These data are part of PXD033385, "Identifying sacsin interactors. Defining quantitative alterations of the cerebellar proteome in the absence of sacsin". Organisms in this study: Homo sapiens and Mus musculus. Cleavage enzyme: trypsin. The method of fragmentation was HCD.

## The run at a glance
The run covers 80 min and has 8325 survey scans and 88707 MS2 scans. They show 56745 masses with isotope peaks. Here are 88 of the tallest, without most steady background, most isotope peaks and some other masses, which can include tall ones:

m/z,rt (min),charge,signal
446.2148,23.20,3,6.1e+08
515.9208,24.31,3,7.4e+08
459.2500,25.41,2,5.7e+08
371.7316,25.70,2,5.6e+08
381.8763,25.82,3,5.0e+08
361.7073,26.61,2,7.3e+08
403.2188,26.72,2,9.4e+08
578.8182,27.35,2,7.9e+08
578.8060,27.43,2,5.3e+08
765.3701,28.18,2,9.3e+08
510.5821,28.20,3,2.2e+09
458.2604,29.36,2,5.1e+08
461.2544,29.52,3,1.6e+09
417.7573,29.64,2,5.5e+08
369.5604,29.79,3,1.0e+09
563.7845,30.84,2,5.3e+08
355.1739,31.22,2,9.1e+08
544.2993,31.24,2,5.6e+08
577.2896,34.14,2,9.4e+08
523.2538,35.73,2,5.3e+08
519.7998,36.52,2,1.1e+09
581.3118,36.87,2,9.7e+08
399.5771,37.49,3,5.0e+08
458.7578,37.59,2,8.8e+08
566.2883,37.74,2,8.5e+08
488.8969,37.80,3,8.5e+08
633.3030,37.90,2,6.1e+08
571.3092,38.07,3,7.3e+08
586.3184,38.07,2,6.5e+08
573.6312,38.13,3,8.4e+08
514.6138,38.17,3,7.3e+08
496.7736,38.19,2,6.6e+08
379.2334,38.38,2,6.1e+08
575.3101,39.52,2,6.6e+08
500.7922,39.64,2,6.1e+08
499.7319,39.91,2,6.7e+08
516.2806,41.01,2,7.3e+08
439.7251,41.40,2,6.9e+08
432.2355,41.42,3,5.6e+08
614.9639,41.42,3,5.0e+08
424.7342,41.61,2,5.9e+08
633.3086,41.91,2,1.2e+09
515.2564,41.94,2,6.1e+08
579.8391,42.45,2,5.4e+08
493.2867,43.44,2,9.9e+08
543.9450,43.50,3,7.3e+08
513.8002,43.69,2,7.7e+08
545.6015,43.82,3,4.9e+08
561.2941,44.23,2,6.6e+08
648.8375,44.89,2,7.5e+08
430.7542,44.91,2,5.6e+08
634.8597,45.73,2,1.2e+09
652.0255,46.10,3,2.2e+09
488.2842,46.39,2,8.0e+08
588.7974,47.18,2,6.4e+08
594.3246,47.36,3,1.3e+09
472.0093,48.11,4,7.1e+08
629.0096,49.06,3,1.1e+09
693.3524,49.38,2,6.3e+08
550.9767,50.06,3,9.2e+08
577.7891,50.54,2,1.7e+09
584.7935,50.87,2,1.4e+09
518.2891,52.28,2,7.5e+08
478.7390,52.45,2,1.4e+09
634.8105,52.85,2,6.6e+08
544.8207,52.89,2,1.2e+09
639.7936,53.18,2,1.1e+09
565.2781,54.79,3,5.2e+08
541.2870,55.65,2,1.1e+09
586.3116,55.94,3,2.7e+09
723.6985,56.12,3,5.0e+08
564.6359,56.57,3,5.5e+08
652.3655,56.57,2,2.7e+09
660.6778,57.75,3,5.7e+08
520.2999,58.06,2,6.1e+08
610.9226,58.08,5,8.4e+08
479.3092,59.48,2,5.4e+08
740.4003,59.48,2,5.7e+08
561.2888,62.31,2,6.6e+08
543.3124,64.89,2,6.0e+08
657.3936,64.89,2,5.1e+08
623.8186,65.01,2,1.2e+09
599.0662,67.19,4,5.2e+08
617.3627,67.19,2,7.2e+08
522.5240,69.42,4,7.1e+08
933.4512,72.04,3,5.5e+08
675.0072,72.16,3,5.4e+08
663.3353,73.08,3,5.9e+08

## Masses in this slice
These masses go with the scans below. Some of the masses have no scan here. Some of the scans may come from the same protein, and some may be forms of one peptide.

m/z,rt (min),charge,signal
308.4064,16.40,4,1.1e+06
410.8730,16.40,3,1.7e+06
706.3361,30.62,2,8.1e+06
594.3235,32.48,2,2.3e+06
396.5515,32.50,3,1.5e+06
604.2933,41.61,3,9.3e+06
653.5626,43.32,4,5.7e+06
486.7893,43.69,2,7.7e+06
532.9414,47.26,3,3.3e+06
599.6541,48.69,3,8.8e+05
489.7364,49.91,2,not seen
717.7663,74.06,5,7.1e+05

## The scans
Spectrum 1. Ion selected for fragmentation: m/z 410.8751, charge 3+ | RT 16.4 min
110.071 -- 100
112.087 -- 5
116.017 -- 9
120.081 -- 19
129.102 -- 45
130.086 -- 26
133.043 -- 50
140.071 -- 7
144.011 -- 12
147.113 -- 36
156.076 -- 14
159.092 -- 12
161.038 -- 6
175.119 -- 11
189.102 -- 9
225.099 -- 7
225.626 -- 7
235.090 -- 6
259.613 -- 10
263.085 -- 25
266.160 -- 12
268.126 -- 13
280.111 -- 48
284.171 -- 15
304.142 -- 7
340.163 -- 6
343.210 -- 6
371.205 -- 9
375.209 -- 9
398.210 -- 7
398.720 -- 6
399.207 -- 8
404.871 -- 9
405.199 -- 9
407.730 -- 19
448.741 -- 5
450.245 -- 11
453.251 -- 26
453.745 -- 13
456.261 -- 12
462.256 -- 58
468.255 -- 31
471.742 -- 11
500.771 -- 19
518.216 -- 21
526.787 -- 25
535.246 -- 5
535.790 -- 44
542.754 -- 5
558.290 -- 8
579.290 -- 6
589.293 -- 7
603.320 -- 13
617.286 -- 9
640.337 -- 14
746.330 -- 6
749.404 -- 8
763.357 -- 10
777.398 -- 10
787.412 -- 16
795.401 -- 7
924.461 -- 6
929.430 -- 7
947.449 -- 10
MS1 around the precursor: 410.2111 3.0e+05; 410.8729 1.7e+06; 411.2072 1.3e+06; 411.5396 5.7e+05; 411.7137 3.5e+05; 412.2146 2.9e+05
Labelled peaks: 147.113 = y1+ +K, 284.171 = y2+ +H, 371.205 = y3+ +S, 468.255 = y4+ +P, 462.256 = y8++, 535.790 = y9++ +F, 535.246 = b4+, 268.126 = b4++, 763.357 = b6+ +VE, 947.449 = b8+ +PS, 542.754 = b9++ +H, 129.102 = y1-H2O+, 130.086 = y1-NH3+, 266.160 = y2-H2O+, 450.245 = y4-H2O+, 225.626 = y4-H2O++, 579.290 = y5-H2O+, 453.251 = y8-H2O++, 453.745 = y8-NH3++, 526.787 = y9-H2O++, 518.216 = b4-NH3+, 259.613 = b4-NH3++, 617.286 = b5-NH3+, 746.330 = b6-NH3+, 929.430 = b8-H2O+, 133.043 = a1+, 280.111 = a2+, 404.871 = prec-H2O+++, 405.199 = prec-NH3+++, 225.099 = int SH, 110.071 = immonium H, 112.087 = immonium R-NH3, 120.081 = immonium F
Rank 1: C(cam)FARVEPSHK (high)
From: Sarcoplasmic/endoplasmic reticulum calcium ATPase 2 (Atp2a2, O55143) (or a close relative)

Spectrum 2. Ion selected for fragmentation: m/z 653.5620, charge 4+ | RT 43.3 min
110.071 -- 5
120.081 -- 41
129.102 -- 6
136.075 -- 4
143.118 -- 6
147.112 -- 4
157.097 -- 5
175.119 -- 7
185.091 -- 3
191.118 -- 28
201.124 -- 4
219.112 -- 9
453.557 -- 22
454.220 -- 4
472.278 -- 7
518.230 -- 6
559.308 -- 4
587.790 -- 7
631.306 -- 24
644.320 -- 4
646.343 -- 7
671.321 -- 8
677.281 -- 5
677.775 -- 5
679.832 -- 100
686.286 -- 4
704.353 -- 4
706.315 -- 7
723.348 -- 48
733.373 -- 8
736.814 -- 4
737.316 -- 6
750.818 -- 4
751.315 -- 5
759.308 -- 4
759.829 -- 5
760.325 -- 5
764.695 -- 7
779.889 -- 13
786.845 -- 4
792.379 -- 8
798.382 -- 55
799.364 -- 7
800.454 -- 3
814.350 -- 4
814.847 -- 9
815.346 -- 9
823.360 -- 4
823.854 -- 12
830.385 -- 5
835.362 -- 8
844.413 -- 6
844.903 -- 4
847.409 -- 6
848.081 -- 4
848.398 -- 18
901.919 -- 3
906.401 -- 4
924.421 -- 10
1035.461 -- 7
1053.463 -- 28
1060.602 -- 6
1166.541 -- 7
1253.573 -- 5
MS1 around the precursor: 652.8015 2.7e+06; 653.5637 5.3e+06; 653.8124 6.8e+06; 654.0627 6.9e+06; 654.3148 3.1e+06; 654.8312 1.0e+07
Labelled peaks: 175.119 = y1+ +R, 704.353 = y6+, 587.790 = y10++, 631.306 = y11++ +S, 679.832 = y12++ +P, 453.557 = y12+++, 723.348 = y13++ +S, 779.889 = y14++ +L, 844.413 = y15++ +E, 901.919 = y16++ +D, 764.695 = y20+++, 798.382 = y21+++ +T, 847.409 = y22+++ +F, 219.112 = b2+ +AF, 924.421 = b8+, 1053.463 = b9+ +E, 1166.541 = b10+ +L, 1253.573 = b11+ +S, 671.321 = y12-NH3++, 644.320 = b6-H2O+, 906.401 = b8-H2O+, 1035.461 = b9-H2O+, 518.230 = b9-H2O++, 191.118 = a2+, 157.097 = int SP-CO, 185.091 = int SP, 201.124 = int LS, 120.081 = immonium F
Rank 1: AFTGREFDELSPSAQRDAC(cam)LNAR (very high)
From: Sarcoplasmic/endoplasmic reticulum calcium ATPase 2 (Atp2a2, O55143)

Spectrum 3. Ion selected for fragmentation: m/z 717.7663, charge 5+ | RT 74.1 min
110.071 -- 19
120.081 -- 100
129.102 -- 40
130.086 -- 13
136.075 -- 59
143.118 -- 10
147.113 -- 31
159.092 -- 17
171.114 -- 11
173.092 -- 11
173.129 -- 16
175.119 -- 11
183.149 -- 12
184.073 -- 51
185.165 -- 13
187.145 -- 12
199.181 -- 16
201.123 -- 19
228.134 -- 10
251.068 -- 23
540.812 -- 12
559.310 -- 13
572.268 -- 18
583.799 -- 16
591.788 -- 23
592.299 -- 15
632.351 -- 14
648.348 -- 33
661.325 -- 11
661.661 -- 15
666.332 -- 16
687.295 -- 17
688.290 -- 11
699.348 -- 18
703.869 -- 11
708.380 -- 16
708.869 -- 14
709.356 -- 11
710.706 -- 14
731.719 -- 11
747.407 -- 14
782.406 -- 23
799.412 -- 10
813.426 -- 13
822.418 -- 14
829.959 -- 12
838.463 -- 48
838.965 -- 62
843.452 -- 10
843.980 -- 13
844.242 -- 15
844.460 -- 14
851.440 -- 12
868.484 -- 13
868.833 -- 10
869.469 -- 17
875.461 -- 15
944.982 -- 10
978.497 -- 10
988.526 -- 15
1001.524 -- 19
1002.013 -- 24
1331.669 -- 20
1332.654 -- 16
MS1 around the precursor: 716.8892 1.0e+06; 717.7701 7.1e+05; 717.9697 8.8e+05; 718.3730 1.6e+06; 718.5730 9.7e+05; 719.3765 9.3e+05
Labelled peaks: 175.119 = y1+ +R, 648.348 = y5+, 747.407 = y6+ +V, 875.461 = y7+ +Q, 1331.669 = y11+, 666.332 = y11++, 572.268 = b6+, 782.406 = b8+ +PL, 869.469 = b16++, 120.081 = b3-H2O++, 159.092 = immonium W
Rank 1: AKGGEEPLPEGLFWLLVTGQMPTEEQVSWLSR (high)
From: Citrate synthase, mitochondrial (Cs, Q9CZU6)

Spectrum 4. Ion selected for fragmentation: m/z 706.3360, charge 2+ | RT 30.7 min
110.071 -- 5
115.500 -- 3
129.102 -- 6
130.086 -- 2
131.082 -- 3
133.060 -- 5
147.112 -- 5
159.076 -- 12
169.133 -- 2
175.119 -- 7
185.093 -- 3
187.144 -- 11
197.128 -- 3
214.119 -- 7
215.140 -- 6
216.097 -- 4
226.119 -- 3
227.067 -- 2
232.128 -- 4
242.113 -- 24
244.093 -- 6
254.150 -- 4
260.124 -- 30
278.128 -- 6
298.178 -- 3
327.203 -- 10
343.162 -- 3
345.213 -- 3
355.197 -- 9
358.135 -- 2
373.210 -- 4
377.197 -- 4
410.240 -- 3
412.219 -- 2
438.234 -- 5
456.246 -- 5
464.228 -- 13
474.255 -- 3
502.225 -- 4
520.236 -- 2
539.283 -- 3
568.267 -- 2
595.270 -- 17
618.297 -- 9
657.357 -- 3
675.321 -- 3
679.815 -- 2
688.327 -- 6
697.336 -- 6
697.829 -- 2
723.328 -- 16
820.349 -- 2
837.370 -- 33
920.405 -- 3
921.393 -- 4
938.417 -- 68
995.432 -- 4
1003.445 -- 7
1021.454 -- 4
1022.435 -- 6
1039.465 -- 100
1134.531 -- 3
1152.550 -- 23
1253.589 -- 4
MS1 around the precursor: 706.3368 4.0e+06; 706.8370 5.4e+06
Labelled peaks: 175.119 = y1+ +R, 278.128 = y2+ +C, 377.197 = y3+ +V, 464.228 = y4+ +S, 595.270 = y5+ +M, 723.328 = y6+ +Q, 837.370 = y7+ +N, 938.417 = y8+ +T, 1039.465 = y9+ +T, 520.236 = y9++, 1152.550 = y10+ +L, 1253.589 = y11+ +T, 159.076 = b2+ +TG, 260.124 = b3+ +T, 373.210 = b4+ +L, 474.255 = b5+ +T, 820.349 = y7-NH3+, 920.405 = y8-H2O+, 921.393 = y8-NH3+, 1021.454 = y9-H2O+, 1022.435 = y9-NH3+, 568.267 = y10-NH3++, 618.297 = y11-H2O++, 242.113 = b3-H2O+, 355.197 = b4-H2O+, 456.246 = b5-H2O+, 131.082 = a2+, 232.128 = a3+, 345.213 = a4+, 697.336 = prec-H2O++, 697.829 = prec-NH3++, 187.144 = int TL-CO, 197.128 = int TL-H2O, 215.140 = int TL, 216.097 = int TN
Rank 1: TGTLTTNQMSVCR (very high)
From: Sarcoplasmic/endoplasmic reticulum calcium ATPase 2 (Atp2a2, O55143) (or a close relative)

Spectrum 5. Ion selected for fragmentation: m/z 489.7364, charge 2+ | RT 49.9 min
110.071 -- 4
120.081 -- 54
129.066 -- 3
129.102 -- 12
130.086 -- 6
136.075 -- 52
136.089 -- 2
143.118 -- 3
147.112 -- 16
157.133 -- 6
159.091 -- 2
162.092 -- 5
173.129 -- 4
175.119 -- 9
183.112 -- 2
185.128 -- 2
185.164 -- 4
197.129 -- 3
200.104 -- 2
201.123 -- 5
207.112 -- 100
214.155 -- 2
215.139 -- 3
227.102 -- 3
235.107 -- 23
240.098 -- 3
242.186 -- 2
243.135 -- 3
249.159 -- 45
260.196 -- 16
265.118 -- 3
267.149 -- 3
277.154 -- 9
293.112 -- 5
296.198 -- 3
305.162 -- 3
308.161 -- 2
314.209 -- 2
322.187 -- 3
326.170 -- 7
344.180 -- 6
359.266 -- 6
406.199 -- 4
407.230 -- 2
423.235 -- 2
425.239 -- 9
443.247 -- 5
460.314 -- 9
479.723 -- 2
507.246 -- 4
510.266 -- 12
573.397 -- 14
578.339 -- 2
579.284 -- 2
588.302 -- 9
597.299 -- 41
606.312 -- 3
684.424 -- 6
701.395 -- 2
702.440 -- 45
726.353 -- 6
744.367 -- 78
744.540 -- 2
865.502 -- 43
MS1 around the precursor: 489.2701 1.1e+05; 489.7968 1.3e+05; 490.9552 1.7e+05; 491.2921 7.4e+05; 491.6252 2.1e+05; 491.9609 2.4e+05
Labelled peaks: 175.119 = y1+ +R, 322.187 = y2+ +F, 423.235 = y3+ +T, 510.266 = y4+ +S, 597.299 = y5+ +S, 744.367 = y6+ +F, 235.107 = b2+ +SF, 305.162 = y2-NH3+, 579.284 = y5-H2O+, 726.353 = y6-H2O+, 207.112 = a2+, 120.081 = immonium F
Rank 1: SFFSSTFR (very high)
From: Exophilin-5 (Exph5, Q0VAV2)
Looks chimeric with: IYELTVLK/2 at m/z 489.80, with 147.112 = y1+, 260.196 = y2+, 277.154 = b2+, 359.266 = y3+, 406.199 = b3+, 460.314 = y4+, 573.397 = y5+, 702.440 = y6+, 865.502 = y7+

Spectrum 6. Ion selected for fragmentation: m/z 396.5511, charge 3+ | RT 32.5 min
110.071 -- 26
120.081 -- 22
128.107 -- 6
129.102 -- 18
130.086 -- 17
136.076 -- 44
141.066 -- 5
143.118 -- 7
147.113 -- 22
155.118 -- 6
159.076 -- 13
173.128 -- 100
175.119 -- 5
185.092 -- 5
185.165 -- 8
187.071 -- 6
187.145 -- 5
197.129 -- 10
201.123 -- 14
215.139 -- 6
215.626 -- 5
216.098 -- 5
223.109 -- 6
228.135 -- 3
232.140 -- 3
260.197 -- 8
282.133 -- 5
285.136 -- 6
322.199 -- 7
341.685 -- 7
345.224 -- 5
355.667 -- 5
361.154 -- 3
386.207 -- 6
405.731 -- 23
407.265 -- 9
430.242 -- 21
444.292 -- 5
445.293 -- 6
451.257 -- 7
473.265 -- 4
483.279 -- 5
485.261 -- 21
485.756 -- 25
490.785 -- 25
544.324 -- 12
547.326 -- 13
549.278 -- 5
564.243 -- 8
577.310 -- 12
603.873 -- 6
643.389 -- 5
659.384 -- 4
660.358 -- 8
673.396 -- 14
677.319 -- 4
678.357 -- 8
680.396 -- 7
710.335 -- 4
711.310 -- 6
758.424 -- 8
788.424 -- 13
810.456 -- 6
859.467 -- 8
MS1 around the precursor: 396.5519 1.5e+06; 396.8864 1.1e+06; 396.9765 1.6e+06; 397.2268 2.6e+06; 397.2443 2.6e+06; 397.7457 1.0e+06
Labelled peaks: 147.113 = y1+ +K, 260.197 = y2+ +L, 407.265 = y3+ +F, 544.324 = y4+ +H, 643.389 = y5+ +V, 322.199 = y5++, 758.424 = y6+ +D, 859.467 = y7+ +T, 430.242 = y7++, 201.123 = b2+ +TV, 129.102 = y1-H2O+, 130.086 = y1-NH3+, 485.261 = y8-H2O++, 485.756 = y8-NH3++, 173.128 = a2+, 228.135 = int VQ, 285.136 = int HF, 110.071 = immonium H, 120.081 = immonium F
Rank 1: TVQTDVHFLK (very high)
From: Integrin alpha-6 (Itga6, Q61739)

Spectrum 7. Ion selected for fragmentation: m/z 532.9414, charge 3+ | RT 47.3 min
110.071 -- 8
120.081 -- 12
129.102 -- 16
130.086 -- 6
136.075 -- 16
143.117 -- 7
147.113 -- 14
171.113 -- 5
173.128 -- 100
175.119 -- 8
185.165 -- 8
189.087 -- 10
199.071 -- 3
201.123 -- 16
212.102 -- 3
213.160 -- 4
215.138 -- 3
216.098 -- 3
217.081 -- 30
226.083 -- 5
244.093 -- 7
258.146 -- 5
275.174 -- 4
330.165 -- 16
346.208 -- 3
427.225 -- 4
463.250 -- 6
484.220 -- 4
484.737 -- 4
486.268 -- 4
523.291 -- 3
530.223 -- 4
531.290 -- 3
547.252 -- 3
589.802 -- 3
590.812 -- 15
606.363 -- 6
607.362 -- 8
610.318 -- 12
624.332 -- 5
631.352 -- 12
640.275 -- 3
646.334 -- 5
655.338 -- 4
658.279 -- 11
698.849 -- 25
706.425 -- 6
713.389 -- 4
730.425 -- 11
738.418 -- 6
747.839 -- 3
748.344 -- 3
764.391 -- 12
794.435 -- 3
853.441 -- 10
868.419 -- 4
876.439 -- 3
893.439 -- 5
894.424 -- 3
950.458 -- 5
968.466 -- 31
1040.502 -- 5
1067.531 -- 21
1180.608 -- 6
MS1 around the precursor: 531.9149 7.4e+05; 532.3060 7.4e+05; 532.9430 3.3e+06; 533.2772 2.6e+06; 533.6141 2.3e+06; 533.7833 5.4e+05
Labelled peaks: 147.113 = y1+ +K, 463.250 = y5+, 610.318 = y6+ +F, 738.418 = y7+ +K, 853.441 = y8+ +D, 427.225 = y8++, 968.466 = y9+ +D, 484.737 = y9++, 1067.531 = y10+ +V, 1180.608 = y11+ +L, 590.812 = y11++, 655.338 = y12++ +E, 698.849 = y13++ +S, 201.123 = b2+ +SL, 129.102 = y1-H2O+, 130.086 = y1-NH3+, 950.458 = y9-H2O+, 646.334 = y12-H2O++, 173.128 = a2+, 185.165 = int LV-CO, 189.087 = int SE-CO, 199.071 = int SE-H2O, 213.160 = int LV, 216.098 = int GTG, 217.081 = int SE, 330.165 = int LSE, 120.081 = immonium F
Rank 1: SLSELVDDKFGTGTK (very high)
From: PH and SEC7 domain-containing protein 2 (Psd2, Q6P1I6)

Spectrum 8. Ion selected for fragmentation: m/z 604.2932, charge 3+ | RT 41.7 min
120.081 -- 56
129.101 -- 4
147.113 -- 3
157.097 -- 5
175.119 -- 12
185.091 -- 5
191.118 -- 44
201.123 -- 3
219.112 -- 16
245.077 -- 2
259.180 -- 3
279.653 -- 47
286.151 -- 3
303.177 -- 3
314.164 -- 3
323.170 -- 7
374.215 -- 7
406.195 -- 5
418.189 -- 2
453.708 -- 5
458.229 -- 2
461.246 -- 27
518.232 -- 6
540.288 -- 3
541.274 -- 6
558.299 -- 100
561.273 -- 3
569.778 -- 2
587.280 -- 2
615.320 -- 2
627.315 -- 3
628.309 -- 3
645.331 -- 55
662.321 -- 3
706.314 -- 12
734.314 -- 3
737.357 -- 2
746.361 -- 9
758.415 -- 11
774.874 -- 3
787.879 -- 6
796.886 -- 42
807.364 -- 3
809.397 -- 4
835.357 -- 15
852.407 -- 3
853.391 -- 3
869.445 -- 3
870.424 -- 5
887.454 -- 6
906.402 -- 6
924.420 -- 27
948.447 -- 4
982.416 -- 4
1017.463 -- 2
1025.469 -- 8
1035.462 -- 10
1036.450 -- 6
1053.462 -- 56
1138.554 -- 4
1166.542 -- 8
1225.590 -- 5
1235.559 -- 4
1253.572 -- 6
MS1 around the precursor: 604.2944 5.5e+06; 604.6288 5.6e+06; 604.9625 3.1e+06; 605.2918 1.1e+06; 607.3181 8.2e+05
Relative to scan 2, this peptide measures about 800.36 Da lighter. Shared peaks include that scan's b2+, b8+, b9+, b10+, b11+ and y1+. Moved by the same mass, divided by the ion's charge: that scan's y12++ to 279.653 (y5++ here), y13++ to 323.170 (y6++ here).
Labelled peaks: 175.119 = y1+ +R, 303.177 = y2+ +Q, 374.215 = y3+ +A, 461.246 = y4+ +S, 558.299 = y5+ +P, 279.653 = y5++, 645.331 = y6+ +S, 323.170 = y6++, 758.415 = y7+ +L, 887.454 = y8+ +E, 746.361 = y13++, 796.886 = y14++ +T, 870.424 = y15++ +F, 219.112 = b2+ +AF, 662.321 = b6+, 809.397 = b7+ +F, 924.420 = b8+ +D, 1053.462 = b9+ +E, 1166.542 = b10+ +L, 1253.572 = b11+ +S, 286.151 = y2-NH3+, 540.288 = y5-H2O+, 541.274 = y5-NH3+, 627.315 = y6-H2O+, 628.309 = y6-NH3+, 314.164 = y6-H2O++, 869.445 = y8-H2O+, 737.357 = y13-H2O++, 787.879 = y14-H2O++, 906.402 = b8-H2O+, 453.708 = b8-H2O++, 518.232 = b9-H2O++, 1235.559 = b11-H2O+, 191.118 = a2+, 1025.469 = a9+, 1138.554 = a10+, 1225.590 = a11+, 157.097 = int SP-CO, 185.091 = int SP, 201.123 = int LS, 245.077 = int DE, 120.081 = immonium F
Rank 1: AFTGREFDELSPSAQR (very high)
From: Sarcoplasmic/endoplasmic reticulum calcium ATPase 2 (Atp2a2, O55143)

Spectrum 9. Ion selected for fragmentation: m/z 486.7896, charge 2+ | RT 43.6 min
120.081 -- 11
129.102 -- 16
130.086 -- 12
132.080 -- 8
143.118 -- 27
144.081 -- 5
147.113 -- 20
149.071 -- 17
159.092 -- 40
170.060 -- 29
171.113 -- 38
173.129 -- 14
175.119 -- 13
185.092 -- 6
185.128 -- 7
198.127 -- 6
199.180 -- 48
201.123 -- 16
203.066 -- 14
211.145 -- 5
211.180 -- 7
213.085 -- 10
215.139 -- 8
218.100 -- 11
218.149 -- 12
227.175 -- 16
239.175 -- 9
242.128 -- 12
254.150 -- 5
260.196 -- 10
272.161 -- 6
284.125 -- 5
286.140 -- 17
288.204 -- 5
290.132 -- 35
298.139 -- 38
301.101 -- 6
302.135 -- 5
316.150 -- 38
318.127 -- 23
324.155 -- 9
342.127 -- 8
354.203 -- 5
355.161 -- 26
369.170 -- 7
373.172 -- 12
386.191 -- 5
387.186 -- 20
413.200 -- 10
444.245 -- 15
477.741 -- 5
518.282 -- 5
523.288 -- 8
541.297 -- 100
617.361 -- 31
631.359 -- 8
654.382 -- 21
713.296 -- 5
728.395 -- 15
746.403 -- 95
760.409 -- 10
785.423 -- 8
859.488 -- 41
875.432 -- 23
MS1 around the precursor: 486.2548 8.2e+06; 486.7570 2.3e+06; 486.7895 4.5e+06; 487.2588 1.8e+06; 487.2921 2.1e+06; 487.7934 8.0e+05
Labelled peaks: 175.119 = y1+ +R, 288.204 = y2+ +L, 617.361 = y5+ +SEL, 746.403 = y6+ +E, 859.488 = y7+ +L, 227.175 = b2+ +IL, 728.395 = y6-H2O+, 199.180 = a2+
Rank 1: ILESELLR (very high)
From: PH and SEC7 domain-containing protein 2 (Psd2, Q6P1I6)
Looks chimeric with: WMIPPEAK/2 at m/z 486.25, with 147.113 = y1+, 218.149 = y2+, 318.127 = b2+, 444.245 = y4+, 541.297 = y5+, 654.382 = y6+, 785.423 = y7+

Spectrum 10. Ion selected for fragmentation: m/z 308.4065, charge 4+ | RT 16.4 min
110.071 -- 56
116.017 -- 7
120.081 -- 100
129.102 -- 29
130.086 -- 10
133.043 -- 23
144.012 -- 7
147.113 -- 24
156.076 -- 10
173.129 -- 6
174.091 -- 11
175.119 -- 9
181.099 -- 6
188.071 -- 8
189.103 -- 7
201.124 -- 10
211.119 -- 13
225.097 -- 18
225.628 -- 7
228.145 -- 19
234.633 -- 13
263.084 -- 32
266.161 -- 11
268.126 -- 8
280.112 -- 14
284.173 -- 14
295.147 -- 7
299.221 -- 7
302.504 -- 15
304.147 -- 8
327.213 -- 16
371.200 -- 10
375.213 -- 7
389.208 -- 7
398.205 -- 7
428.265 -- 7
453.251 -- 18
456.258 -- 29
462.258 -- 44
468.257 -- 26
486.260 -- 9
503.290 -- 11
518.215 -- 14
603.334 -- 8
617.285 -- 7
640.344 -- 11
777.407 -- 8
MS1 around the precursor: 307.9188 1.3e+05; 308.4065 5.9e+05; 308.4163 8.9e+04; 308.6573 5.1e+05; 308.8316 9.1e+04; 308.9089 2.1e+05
Same neutral mass as scan 1, at another charge and at about the same time. The peaks in common include that scan's b4++, y1+, y2+, y4+ and y8++.
Labelled peaks: 147.113 = y1+ +K, 284.173 = y2+ +H, 468.257 = y4+ +PS, 234.633 = y4++, 462.258 = y8++, 268.126 = b4++, 129.102 = y1-H2O+, 130.086 = y1-NH3+, 266.161 = y2-H2O+, 225.628 = y4-H2O++, 453.251 = y8-H2O++, 518.215 = b4-NH3+, 617.285 = b5-NH3+, 133.043 = a1+, 280.112 = a2+, 304.147 = prec-NH3++++, 225.097 = int SH, 228.145 = int AR, 327.213 = int ARV, 375.213 = int FAR, 456.258 = int ARVE, 110.071 = immonium H, 120.081 = immonium F
Rank 1: C(cam)FARVEPSHK (very high)
From: Sarcoplasmic/endoplasmic reticulum calcium ATPase 2 (Atp2a2, O55143) (or a close relative)

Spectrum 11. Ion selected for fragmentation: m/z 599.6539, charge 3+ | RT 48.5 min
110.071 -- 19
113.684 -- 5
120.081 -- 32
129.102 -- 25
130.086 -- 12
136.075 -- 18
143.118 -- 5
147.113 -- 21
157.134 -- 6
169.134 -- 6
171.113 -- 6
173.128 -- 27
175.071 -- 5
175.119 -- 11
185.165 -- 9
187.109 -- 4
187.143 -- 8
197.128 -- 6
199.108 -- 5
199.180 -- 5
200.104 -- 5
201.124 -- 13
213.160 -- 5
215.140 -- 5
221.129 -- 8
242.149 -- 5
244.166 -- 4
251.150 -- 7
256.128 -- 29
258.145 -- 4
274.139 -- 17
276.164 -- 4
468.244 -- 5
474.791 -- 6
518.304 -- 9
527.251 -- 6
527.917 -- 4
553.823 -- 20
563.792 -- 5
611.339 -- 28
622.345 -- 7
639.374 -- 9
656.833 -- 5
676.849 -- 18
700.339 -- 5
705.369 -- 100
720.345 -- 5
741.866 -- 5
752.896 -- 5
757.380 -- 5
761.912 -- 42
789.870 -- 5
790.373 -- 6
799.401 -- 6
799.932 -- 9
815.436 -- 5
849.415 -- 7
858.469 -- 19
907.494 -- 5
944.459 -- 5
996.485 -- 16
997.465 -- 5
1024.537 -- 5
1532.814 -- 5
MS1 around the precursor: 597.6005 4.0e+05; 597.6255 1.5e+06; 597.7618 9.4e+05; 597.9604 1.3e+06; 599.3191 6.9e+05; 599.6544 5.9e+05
Labelled peaks: 175.119 = y1+ +R, 639.374 = y6+, 474.791 = y9++ +PVI, 518.304 = y10++ +S, 553.823 = y11++ +A, 611.339 = y12++ +D, 705.369 = y14++ +GM, 761.912 = y15++ +L, 175.071 = b2+ +SS, 274.139 = b3+ +V, 622.345 = y6-NH3+, 256.128 = b3-H2O+, 143.118 = int LG-CO, 169.134 = int PV-CO, 171.113 = int LG, 185.165 = int VL-CO, 187.109 = int SV, 197.128 = int PV, 213.160 = int VL
Rank 1: SSVLGMDASPVIPRPGGR as its M+1 isotope (very high)
From: Exophilin-5 (Exph5, Q0VAV2)

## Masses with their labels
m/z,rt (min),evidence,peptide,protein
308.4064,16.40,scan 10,C(cam)FARVEPSHK,Atp2a2 (or a close relative)
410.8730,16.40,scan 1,C(cam)FARVEPSHK,Atp2a2 (or a close relative)
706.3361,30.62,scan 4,TGTLTTNQMSVCR,Atp2a2 (or a close relative)
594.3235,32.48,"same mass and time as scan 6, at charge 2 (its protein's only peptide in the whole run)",TVQTDVHFLK,Itga6 (rests on one peptide)
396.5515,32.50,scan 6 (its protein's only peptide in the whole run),TVQTDVHFLK,Itga6 (rests on one peptide)
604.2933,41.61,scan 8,AFTGREFDELSPSAQR,Atp2a2
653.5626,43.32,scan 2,AFTGREFDELSPSAQRDAC(cam)LNAR,Atp2a2
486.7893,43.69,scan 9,ILESELLR,Psd2
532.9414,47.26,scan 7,SLSELVDDKFGTGTK,Psd2
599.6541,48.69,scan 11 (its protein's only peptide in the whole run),SSVLGMDASPVIPRPGGR as its M+1 isotope,Exph5 (rests on one peptide)
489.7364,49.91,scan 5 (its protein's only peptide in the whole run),SFFSSTFR,Exph5 (rests on one peptide)
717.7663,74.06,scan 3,AKGGEEPLPEGLFWLLVTGQMPTEEQVSWLSR,Cs

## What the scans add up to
- Scans 1, 2, 4, 8 and 10: 4 peptides of Sarcoplasmic/endoplasmic reticulum calcium ATPase 2 (Atp2a2, O55143). These scans cover residues 353-365 and 651-683 of its 1044 residues. 2 of the peptides could also come from a close relative.
- Scans 5 and 11: 2 peptides of Exophilin-5 (Exph5, Q0VAV2). These scans cover residues 455-462 and 1135-1152 of its 1960 residues.
- Scans 7 and 9: 2 peptides of PH and SEC7 domain-containing protein 2 (Psd2, Q6P1I6). These scans cover residues 141-148 and 473-487 of its 770 residues.